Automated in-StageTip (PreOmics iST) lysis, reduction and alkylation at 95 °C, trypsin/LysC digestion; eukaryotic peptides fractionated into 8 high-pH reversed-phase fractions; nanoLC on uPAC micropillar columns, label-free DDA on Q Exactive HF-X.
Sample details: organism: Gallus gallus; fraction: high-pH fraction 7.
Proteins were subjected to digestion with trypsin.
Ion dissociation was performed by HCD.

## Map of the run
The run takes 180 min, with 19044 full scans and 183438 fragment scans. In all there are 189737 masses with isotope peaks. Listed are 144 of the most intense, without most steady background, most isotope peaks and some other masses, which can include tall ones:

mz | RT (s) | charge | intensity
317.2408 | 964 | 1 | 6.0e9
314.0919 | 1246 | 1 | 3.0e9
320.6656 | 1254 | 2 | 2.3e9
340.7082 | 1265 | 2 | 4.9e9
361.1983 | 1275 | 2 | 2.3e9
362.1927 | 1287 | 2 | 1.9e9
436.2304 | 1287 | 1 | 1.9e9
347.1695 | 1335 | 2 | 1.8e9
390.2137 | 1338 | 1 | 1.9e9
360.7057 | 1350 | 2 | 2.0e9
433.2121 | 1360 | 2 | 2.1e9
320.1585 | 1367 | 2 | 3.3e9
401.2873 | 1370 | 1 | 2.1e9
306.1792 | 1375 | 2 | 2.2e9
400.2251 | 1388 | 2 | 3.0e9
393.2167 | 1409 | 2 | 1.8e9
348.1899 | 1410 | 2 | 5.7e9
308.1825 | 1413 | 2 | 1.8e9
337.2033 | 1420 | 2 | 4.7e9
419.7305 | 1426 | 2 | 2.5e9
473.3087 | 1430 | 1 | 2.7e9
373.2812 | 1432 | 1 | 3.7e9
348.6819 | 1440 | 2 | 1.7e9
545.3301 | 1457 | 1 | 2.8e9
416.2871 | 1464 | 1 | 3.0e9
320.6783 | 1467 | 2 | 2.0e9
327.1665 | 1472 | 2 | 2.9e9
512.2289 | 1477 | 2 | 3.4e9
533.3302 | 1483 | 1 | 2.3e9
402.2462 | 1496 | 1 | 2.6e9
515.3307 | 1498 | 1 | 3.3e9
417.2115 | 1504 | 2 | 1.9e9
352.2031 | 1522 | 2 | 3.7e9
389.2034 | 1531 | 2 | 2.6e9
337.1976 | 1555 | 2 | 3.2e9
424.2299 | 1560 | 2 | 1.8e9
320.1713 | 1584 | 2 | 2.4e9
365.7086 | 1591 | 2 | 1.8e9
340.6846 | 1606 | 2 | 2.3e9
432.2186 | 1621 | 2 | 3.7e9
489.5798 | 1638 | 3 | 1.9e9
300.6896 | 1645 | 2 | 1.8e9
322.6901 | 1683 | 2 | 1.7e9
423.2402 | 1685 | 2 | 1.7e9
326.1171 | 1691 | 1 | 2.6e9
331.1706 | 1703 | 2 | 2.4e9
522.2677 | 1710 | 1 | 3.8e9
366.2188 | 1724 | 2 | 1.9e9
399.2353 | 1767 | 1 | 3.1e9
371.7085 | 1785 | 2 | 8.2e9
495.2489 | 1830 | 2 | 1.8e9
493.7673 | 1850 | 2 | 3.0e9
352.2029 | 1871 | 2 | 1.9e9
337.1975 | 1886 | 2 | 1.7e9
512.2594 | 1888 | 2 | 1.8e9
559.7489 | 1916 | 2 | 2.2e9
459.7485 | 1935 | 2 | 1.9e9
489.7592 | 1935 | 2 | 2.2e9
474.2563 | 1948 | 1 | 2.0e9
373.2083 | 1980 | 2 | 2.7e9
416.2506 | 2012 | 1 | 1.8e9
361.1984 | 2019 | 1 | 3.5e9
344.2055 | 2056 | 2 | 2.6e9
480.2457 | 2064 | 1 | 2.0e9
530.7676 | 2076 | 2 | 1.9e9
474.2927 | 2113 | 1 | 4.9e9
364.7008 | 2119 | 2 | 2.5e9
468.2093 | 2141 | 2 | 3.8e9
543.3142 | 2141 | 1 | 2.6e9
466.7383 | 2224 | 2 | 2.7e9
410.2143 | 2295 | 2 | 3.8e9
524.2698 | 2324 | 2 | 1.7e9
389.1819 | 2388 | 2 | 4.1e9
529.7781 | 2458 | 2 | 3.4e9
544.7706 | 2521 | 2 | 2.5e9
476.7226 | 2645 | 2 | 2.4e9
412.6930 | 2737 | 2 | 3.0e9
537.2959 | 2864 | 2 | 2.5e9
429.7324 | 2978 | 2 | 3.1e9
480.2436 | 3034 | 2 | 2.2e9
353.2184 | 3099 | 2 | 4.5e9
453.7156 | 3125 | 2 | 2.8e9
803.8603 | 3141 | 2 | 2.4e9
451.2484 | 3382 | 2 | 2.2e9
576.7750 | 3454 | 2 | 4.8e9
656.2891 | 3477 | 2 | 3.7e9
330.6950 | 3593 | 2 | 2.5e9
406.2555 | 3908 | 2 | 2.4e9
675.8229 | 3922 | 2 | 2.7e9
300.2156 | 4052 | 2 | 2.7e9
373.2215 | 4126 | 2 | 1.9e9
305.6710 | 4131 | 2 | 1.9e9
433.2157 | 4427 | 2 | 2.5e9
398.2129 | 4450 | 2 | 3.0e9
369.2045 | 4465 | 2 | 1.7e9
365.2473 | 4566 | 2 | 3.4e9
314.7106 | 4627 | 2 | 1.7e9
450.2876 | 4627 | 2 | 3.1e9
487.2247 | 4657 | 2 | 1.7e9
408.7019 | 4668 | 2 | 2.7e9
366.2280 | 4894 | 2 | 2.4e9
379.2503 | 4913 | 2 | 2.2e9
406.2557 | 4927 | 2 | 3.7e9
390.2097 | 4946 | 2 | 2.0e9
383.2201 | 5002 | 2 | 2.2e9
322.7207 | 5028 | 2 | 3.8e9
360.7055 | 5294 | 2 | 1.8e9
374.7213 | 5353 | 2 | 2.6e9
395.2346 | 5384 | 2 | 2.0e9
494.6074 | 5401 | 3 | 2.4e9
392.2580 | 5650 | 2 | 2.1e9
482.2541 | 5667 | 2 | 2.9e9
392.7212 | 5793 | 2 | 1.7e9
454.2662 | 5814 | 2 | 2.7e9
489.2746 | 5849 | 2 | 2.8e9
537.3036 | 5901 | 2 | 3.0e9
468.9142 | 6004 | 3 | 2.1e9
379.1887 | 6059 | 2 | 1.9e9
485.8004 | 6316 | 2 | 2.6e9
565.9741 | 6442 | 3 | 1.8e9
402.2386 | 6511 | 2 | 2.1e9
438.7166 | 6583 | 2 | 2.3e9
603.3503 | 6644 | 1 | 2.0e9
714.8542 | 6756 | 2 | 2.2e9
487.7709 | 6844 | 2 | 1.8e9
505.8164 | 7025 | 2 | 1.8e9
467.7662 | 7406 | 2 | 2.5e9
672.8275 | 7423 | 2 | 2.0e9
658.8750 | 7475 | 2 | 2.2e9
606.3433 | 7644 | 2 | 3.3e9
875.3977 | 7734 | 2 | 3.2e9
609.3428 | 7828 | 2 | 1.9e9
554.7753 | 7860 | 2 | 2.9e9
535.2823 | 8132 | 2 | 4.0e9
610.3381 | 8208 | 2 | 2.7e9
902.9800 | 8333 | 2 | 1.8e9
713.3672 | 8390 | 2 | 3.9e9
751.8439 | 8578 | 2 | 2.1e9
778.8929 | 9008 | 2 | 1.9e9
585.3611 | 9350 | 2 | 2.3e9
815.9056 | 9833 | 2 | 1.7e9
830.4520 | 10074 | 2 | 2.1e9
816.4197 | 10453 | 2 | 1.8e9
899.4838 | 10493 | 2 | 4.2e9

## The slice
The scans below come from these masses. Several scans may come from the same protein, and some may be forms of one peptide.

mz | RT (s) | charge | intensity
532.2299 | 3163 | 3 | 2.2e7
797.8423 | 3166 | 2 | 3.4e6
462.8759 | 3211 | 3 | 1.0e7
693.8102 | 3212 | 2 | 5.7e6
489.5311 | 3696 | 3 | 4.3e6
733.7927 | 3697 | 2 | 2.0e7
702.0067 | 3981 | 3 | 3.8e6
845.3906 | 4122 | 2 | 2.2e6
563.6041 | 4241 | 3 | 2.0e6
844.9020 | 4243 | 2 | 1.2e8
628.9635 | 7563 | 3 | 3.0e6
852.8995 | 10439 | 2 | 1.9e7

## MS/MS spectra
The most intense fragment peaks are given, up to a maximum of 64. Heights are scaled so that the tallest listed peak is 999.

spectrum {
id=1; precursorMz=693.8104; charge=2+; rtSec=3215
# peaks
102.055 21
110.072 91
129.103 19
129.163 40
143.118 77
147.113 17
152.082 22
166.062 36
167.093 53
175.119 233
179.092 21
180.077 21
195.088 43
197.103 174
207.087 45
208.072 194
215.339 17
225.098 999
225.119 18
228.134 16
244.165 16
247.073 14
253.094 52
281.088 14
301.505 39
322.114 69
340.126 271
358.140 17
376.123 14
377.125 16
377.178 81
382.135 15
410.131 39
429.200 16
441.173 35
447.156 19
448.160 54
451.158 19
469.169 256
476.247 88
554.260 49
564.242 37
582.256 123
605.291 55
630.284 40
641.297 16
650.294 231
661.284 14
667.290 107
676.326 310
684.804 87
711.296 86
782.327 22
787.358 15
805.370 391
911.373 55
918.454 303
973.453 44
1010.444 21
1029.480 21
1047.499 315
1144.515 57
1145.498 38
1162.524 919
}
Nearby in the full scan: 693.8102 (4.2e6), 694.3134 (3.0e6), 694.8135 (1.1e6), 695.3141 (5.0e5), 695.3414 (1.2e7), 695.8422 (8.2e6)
Candidate peptides:
1. SHDELEAEVSDR [0.99]
From: BMS1, ribosome biogenesis factor (BMS1, A0A8V0YGR9)
Matched peaks:
b2: 225.098
y10: 1162.524
y7: 805.370
y9: 1047.499
y6: 676.326
y8: 918.454
b3: 340.126
b4: 469.169
y1: 175.119
y11²⁺: 650.294
a2: 197.103
b5: 582.256
imm(H): 110.072
y4: 476.247
parent-H2O²⁺: 684.804
b6: 711.296
y3: 377.178
b3-H2O: 322.114
y10-H2O: 1144.515
y5: 605.291
b8: 911.373
HD internal: 253.094
a5: 554.260
b2-H2O: 207.087
y10-NH3: 1145.498
b5-H2O: 564.242
a4: 441.173
b7: 782.327
imm(E): 102.055
y9-H2O: 1029.480
b9: 1010.444
b4-H2O: 451.158
y11-H2O²⁺: 641.297
EAEV internal: 429.200
y7-H2O: 787.358
HDE internal: 382.135

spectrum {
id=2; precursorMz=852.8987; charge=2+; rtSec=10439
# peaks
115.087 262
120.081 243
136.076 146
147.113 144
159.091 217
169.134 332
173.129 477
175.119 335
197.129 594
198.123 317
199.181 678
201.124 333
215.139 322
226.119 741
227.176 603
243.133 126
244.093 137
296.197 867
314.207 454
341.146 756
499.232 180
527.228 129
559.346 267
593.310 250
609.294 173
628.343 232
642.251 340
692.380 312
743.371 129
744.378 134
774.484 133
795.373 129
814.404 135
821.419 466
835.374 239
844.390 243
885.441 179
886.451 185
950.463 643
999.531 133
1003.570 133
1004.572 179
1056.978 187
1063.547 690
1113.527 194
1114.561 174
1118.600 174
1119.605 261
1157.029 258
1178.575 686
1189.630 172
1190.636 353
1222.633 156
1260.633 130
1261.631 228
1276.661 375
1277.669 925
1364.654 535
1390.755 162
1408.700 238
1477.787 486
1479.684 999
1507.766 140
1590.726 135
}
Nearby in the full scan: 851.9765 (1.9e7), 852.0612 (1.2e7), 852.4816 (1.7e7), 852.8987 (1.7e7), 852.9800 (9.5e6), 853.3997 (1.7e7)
Candidate peptides:
1. PQDWDLEEVMSSIR [0.99]
From: BMS1, ribosome biogenesis factor (BMS1, A0A8V0YGR9)
Matched peaks:
y12: 1479.684
b3: 341.146
b2: 226.119
y9: 1063.547
y10: 1178.575
y8: 950.463
y11: 1364.654
y7: 821.419
b5: 642.251
y1: 175.119
a2: 198.123
y6: 692.380
y5: 593.310
parent-NH3²⁺: 844.390
imm(W): 159.091
a4: 499.232
y13-NH3: 1590.726
y13-H2O²⁺: 795.373
b4: 527.228

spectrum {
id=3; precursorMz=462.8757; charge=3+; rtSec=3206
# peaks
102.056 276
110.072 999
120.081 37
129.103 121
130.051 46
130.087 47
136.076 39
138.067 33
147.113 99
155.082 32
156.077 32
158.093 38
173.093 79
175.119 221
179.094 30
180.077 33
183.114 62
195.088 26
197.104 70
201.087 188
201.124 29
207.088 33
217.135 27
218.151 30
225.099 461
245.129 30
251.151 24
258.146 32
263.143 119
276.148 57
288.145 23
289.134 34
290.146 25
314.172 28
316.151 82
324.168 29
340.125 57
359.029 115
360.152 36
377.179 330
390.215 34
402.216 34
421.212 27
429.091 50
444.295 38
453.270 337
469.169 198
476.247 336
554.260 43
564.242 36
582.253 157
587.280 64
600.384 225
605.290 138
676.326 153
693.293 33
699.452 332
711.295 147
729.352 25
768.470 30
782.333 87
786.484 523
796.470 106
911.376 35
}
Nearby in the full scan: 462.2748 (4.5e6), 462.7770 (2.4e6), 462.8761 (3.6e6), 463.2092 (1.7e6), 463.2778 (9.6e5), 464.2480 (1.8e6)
The same neutral mass as scan 1, in a different charge state and at about the same time. Recurring here: scan 1's b6, b7, b8, y1, y3, y4, y5 and y6.
Candidate peptides:
1. SHDELEAEVSDR [0.99]
From: BMS1, ribosome biogenesis factor (BMS1, A0A8V0YGR9)
Matched peaks:
imm(H): 110.072
b2: 225.099
y4: 476.247
y3: 377.179
imm(E): 102.056
y1: 175.119
b4: 469.169
EA internal: 201.087
b5: 582.253
y6: 676.326
b6: 711.295
y5: 605.290
b7: 782.333
EVS internal: 316.151
EA-CO internal: 173.093
a2: 197.104
y5-H2O: 587.280
b3: 340.125
a5: 554.260
y1-NH3: 158.093
b5-H2O: 564.242
y3-NH3: 360.152
b8: 911.376
b2-H2O: 207.088
LEA internal: 314.172
y2: 290.146
Likely also present: HSVGVVIGR, 2+, precursor 462.27. Ions: b3 324.168, y4 444.295, y6 600.384, y7 699.452, y8 786.484

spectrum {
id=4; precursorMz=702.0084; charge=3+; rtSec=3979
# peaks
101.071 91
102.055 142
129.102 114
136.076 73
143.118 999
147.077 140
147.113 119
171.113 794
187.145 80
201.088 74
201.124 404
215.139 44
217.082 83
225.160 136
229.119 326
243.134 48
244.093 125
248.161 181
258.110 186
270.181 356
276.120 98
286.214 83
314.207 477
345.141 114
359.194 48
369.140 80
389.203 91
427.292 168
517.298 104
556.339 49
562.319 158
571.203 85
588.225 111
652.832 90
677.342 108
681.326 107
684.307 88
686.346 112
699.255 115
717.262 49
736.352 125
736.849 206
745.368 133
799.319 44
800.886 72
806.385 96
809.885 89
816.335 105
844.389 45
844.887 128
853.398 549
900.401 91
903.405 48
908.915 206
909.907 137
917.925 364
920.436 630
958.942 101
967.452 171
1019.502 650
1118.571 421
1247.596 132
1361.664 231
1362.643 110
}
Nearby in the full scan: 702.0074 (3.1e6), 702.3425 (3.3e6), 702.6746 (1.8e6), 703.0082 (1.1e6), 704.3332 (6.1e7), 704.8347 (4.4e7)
Candidate peptides:
1. GLVESEQNEVVNEDK(cam)ETK [0.75]
From: BMS1, ribosome biogenesis factor (BMS1, A0A8V0YGR9), if the peptide is right
Matched peaks:
a2: 143.118
b2: 171.113
y8: 1019.502
y7: 920.436
y14²⁺: 853.398
y9: 1118.571
VE-CO internal: 201.124
y15²⁺: 917.925
b3: 270.181
VE internal: 229.119
y11: 1361.664
y15-H2O²⁺: 908.915
y12-NH3²⁺: 736.849
EQ internal: 258.110
y2: 248.161
y16²⁺: 967.452
y4: 562.319
imm(E): 102.055
y12²⁺: 745.368
y10: 1247.596
y14-NH3²⁺: 844.887
y12-H2O²⁺: 736.352
NE internal: 244.093
y1: 147.113
y1-H2O: 129.102
SEQ internal: 345.141
y5: 677.342
y11²⁺: 681.326
y16-NH3²⁺: 958.942
y6: 806.385
imm(Q): 101.071
y13²⁺: 809.885
ES internal: 217.082
y13-H2O²⁺: 800.886
y3-H2O: 359.194
y7-NH3: 903.405
y14-H2O²⁺: 844.389

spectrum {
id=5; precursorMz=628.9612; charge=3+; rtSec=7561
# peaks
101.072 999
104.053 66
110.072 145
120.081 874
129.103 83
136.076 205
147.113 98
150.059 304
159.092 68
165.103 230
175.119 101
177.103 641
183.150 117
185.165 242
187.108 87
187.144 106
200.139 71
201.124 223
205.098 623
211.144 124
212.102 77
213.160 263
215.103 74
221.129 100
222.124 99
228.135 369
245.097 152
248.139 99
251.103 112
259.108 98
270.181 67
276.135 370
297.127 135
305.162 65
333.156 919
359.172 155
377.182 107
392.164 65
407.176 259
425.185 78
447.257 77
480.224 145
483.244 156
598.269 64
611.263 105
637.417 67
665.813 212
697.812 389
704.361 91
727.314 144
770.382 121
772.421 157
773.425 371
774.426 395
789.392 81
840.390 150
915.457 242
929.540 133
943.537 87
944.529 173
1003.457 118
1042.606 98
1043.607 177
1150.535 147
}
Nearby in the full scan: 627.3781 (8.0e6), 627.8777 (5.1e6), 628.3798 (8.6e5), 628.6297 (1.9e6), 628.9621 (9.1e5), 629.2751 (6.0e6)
Candidate peptides:
1. FQTIPM(ox)FYIEDHNGR with an M+1 precursor [0.99]
From: BMS1, ribosome biogenesis factor (BMS1, A0A8V0YGR9)
Matched peaks:
imm(Q): 101.072
imm(F): 120.081
y11²⁺: 697.812
b2: 276.135
y11-CH4SO²⁺: 665.813
imm(Y): 136.076
y4: 483.244
b3-H2O: 359.172
y7: 840.390
y9: 1150.535
imm(H): 110.072
y6: 727.314
y8: 1003.457
b3: 377.182
y1: 175.119
a2: 248.139
b2-NH3: 259.108
imm(M): 104.053
PM(ox)F internal: 392.164
y5: 598.269

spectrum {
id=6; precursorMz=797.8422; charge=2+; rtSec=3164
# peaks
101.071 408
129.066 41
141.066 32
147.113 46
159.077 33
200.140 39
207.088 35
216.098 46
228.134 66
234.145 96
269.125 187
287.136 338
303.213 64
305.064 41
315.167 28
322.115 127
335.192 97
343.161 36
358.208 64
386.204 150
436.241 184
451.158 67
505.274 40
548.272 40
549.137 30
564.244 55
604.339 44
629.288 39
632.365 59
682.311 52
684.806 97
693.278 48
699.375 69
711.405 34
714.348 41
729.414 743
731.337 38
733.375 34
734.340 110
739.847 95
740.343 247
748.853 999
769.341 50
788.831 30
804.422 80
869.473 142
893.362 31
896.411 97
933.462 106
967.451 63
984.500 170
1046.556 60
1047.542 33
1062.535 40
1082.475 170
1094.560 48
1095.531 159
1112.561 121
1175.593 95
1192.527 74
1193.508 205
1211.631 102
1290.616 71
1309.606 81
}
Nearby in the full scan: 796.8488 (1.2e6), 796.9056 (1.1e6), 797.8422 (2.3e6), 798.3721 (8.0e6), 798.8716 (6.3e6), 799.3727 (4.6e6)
Candidate peptides:
1. S(ph)HDELEAEVSDRK [0.99]
From: BMS1, ribosome biogenesis factor (BMS1, A0A8V0YGR9)
Matched peaks:
parent-H3PO4²⁺: 748.853
b3-H3PO4: 322.115
y8: 933.462
y10: 1175.593
y7: 804.422
y11: 1290.616
b4-H3PO4: 451.158
y2: 303.213
y9: 1046.556
b5-H3PO4: 564.244
b6-H3PO4: 693.278
y1: 147.113
y5: 604.339
y12²⁺: 714.348
b2: 305.064
y4: 505.274
b2-H3PO4: 207.088
y6: 733.375
b8-H3PO4: 893.362
b4: 549.137
parent-H2O²⁺: 788.831

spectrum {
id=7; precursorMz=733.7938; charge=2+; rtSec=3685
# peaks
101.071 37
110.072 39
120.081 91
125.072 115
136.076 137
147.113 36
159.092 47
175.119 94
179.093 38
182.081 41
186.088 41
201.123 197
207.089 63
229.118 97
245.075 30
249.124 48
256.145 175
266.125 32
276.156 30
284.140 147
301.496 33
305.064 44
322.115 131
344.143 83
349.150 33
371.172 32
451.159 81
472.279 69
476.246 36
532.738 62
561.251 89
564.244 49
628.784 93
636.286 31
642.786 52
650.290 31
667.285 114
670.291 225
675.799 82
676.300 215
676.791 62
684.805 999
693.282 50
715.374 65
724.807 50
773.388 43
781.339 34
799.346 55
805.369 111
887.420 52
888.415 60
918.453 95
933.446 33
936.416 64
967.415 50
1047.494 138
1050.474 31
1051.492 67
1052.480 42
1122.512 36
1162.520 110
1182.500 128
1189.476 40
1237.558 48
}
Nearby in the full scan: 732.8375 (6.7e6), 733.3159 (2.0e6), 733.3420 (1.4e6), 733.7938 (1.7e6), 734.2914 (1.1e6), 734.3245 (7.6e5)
Against scan 1, this peptide measures about 79.97 Da heavier. Shared peaks include scan 1's y1, y4, y7, y8, y9, y10 and y11²⁺. Shifted by that mass: that scan's b2 to 305.064.
Candidate peptides:
1. S(ph)HDELEAEVSDR [0.99]
From: BMS1, ribosome biogenesis factor (BMS1, A0A8V0YGR9)
Matched peaks:
parent-H3PO4²⁺: 684.805
y9: 1047.494
b3-H3PO4: 322.115
y7: 805.369
y10: 1162.520
y8: 918.453
y1: 175.119
b4-H3PO4: 451.159
b2-H3PO4: 207.089
b6-H3PO4: 693.282
b5-H3PO4: 564.244
b2: 305.064
imm(H): 110.072
y4: 476.246
y11²⁺: 650.290

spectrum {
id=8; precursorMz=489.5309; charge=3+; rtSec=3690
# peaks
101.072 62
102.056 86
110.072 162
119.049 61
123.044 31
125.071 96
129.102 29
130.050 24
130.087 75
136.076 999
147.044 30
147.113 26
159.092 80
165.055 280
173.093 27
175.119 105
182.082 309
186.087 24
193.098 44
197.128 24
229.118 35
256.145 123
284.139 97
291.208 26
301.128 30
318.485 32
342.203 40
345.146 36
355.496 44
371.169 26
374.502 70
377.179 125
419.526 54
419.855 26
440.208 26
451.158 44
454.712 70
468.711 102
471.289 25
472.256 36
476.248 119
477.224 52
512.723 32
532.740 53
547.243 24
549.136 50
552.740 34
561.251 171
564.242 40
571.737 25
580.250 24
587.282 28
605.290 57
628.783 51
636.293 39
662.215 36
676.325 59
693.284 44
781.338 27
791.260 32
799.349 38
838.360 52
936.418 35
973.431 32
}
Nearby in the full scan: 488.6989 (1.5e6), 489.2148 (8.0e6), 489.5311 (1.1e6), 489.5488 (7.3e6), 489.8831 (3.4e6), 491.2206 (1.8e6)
Relative to scan 1, this peptide measures about 79.96 Da heavier. Recurring here: that scan's y1, y3, y4, y5 and y6. Moved by the same mass: that scan's b4 to 549.136, b5 to 662.215, b6 to 791.260.
Candidate peptides:
1. S(ph)HDELEAEVSDR [0.95]
From: BMS1, ribosome biogenesis factor (BMS1, A0A8V0YGR9)
Matched peaks:
imm(H): 110.072
y3: 377.179
y4: 476.248
y1: 175.119
imm(E): 102.056
y6: 676.325
y5: 605.290
b4: 549.136
b6-H3PO4: 693.284
b4-H3PO4: 451.158
b5-H3PO4: 564.242
b5: 662.215
b6: 791.260
y5-H2O: 587.282

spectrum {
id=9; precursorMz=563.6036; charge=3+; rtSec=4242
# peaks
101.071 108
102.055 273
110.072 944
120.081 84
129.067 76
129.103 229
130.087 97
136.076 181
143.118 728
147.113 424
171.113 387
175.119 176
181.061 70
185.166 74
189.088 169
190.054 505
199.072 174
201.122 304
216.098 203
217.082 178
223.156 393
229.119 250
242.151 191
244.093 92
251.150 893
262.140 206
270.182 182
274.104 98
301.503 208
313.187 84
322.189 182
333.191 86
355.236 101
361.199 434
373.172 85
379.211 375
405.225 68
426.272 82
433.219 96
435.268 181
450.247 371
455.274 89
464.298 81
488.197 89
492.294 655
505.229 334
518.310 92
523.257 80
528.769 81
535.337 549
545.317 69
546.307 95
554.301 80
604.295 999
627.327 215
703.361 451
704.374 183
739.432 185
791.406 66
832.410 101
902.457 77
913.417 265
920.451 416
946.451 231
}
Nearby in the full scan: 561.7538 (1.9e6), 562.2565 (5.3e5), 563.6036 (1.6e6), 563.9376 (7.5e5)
Candidate peptides:
1. GLVESEQNEVVNEDK [0.99]
From: BMS1, ribosome biogenesis factor (BMS1, A0A8V0YGR9)
Matched peaks:
y5: 604.295
a2: 143.118
y6: 703.361
y1: 147.113
b2: 171.113
y4: 505.229
imm(E): 102.055
y8: 946.451
y1-H2O: 129.103
y2: 262.140
b3: 270.182
imm(Q): 101.071
y7: 832.410
y1-NH3: 130.087
y4-NH3: 488.197
y3-H2O: 373.172
VVN internal: 313.187

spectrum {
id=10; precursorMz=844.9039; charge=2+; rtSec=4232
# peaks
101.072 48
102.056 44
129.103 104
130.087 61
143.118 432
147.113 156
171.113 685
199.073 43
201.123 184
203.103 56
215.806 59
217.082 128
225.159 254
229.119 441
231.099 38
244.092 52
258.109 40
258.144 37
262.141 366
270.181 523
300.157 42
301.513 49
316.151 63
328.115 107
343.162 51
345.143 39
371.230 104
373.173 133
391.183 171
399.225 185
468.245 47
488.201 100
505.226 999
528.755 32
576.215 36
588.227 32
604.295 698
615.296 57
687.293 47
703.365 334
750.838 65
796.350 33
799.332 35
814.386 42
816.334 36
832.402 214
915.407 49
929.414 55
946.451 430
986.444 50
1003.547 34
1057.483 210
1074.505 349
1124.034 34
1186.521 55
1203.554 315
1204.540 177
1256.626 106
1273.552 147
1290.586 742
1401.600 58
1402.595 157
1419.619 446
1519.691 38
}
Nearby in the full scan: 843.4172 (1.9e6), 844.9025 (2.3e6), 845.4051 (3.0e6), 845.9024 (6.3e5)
Same neutral mass as scan 9, in a different charge state and at about the same time. Shared peaks include scan 9's b3, y1, y2, y4, y5, y6, y7 and y8.
Candidate peptides:
1. GLVESEQNEVVNEDK [0.99]
From: BMS1, ribosome biogenesis factor (BMS1, A0A8V0YGR9)
Matched peaks:
y4: 505.226
y11: 1290.586
y5: 604.295
b2: 171.113
b3: 270.181
y12: 1419.619
VE internal: 229.119
a2: 143.118
y8: 946.451
y2: 262.141
y9: 1074.505
y6: 703.365
y10: 1203.554
y7: 832.402
y9-NH3: 1057.483
b4: 399.225
VE-CO internal: 201.123
y3: 391.183
y12-NH3: 1402.595
y1: 147.113
y11-NH3: 1273.552
y3-H2O: 373.173
ES internal: 217.082
y1-H2O: 129.103
a4: 371.230
y4-NH3: 488.201
y13-H2O²⁺: 750.838
VES internal: 316.151
y1-NH3: 130.087
y12-H2O: 1401.600
b6: 615.296
y8-NH3: 929.414
y10-NH3: 1186.521
NE internal: 244.092
NEV internal: 343.162
b9: 986.444
imm(Q): 101.072
b5-H2O: 468.245
imm(E): 102.056
ES-H2O internal: 199.073
y7-H2O: 814.386
EQ internal: 258.109
SEQ internal: 345.143
y9-H2O²⁺: 528.755

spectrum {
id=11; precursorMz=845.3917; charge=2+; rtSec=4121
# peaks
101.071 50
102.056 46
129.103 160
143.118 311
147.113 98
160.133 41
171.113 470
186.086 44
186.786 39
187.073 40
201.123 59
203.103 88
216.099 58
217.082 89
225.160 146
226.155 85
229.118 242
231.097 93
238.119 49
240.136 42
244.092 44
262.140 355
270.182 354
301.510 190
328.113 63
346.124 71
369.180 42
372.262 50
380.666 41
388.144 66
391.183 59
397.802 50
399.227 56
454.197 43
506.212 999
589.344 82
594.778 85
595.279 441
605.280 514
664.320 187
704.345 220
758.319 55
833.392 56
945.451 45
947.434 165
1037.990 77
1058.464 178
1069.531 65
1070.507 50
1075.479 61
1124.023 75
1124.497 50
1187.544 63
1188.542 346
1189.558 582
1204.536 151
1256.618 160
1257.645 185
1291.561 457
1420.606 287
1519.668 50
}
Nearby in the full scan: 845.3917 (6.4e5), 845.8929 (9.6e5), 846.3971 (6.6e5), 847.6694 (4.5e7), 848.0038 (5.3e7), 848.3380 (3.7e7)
Relative to scan 10, the neutral mass is about 0.98 Da heavier. Shared peaks include scan 10's b2, b3, b4, y1, y2 and y3. Shifted by that mass: scan 10's y4 to 506.212, y5 to 605.280, y6 to 704.345, y7 to 833.392, y8 to 947.434.
Candidate peptides:
1. GLVESEQNEVVN(deam)EDK [0.99]
From: BMS1, ribosome biogenesis factor (BMS1, A0A8V0YGR9)
Matched peaks:
y4: 506.212
y5: 605.280
b2: 171.113
y11: 1291.561
y2: 262.140
b3: 270.182
a2: 143.118
y12: 1420.606
VE internal: 229.118
y6: 704.345
y9-NH3: 1058.464
y8: 947.434
y1-H2O: 129.103
y10: 1204.536
y1: 147.113
ES internal: 217.082
ESE internal: 346.124
ESE-H2O internal: 328.113
y9: 1075.479
y3: 391.183
VE-CO internal: 201.123
NE-CO internal: 216.099
b4: 399.227
y7: 833.392
imm(Q): 101.071
y13: 1519.668
imm(E): 102.056
NE internal: 244.092

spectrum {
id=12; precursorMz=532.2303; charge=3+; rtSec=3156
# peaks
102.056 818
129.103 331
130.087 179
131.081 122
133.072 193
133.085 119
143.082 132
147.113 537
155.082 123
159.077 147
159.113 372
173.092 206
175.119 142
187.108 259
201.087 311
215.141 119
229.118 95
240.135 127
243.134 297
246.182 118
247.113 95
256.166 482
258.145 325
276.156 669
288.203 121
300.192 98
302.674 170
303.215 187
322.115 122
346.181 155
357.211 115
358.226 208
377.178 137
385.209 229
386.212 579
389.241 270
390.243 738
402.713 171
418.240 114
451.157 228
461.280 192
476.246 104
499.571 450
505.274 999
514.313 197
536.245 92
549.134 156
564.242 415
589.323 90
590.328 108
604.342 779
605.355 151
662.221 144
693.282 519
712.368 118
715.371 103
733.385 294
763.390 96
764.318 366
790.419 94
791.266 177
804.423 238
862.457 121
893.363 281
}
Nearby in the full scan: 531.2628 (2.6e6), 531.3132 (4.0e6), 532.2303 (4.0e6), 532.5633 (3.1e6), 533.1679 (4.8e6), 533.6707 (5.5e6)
The same neutral mass as scan 6, at another charge and at about the same time. Shared peaks include that scan's b4, y1, y2, y4, y5, y6 and y7.
Candidate peptides:
1. S(ph)HDELEAEVSDRK [0.99]
From: BMS1, ribosome biogenesis factor (BMS1, A0A8V0YGR9)
Matched peaks:
y4: 505.274
imm(E): 102.056
y5: 604.342
y1: 147.113
b6-H3PO4: 693.282
parent-H3PO4³⁺: 499.571
b5-H3PO4: 564.242
VS-CO internal: 159.113
b7-H3PO4: 764.318
y1-H2O: 129.103
EA internal: 201.087
EL internal: 243.134
y6: 733.385
b8-H3PO4: 893.363
VS internal: 187.108
y7: 804.423
b4-H3PO4: 451.157
EA-CO internal: 173.092
y2: 303.215
y1-NH3: 130.087
b6: 791.266
y7²⁺: 402.713
y5²⁺: 302.674
b4: 549.134
b5: 662.221
b3-H3PO4: 322.115
EL-CO internal: 215.141
y3: 418.240
y6-H2O: 715.371
EV internal: 229.118

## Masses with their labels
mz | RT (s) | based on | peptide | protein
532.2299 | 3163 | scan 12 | S(ph)HDELEAEVSDRK | BMS1
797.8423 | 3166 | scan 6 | S(ph)HDELEAEVSDRK | BMS1
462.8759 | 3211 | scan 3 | SHDELEAEVSDR | BMS1
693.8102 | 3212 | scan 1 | SHDELEAEVSDR | BMS1
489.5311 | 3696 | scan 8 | S(ph)HDELEAEVSDR | BMS1
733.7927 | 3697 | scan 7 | S(ph)HDELEAEVSDR | BMS1
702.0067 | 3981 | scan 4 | GLVESEQNEVVNEDK(cam)ETK (uncertain) | BMS1, if the peptide is right
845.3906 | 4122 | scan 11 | GLVESEQNEVVN(deam)EDK | BMS1
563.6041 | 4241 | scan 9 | GLVESEQNEVVNEDK | BMS1
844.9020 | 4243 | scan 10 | GLVESEQNEVVNEDK | BMS1
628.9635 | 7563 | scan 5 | FQTIPM(ox)FYIEDHNGR with an M+1 precursor | BMS1
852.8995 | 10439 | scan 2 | PQDWDLEEVMSSIR | BMS1

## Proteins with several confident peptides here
- Scans 1, 2, 3, 5, 6, 7, 8, 9, 10, 11 and 12: 5 peptides of BMS1, ribosome biogenesis factor (BMS1, A0A8V0YGR9). These scans cover residues 564-578, 624-636, 765-778 and 975-989 of its 1308 residues. Scan 4 may belong here too.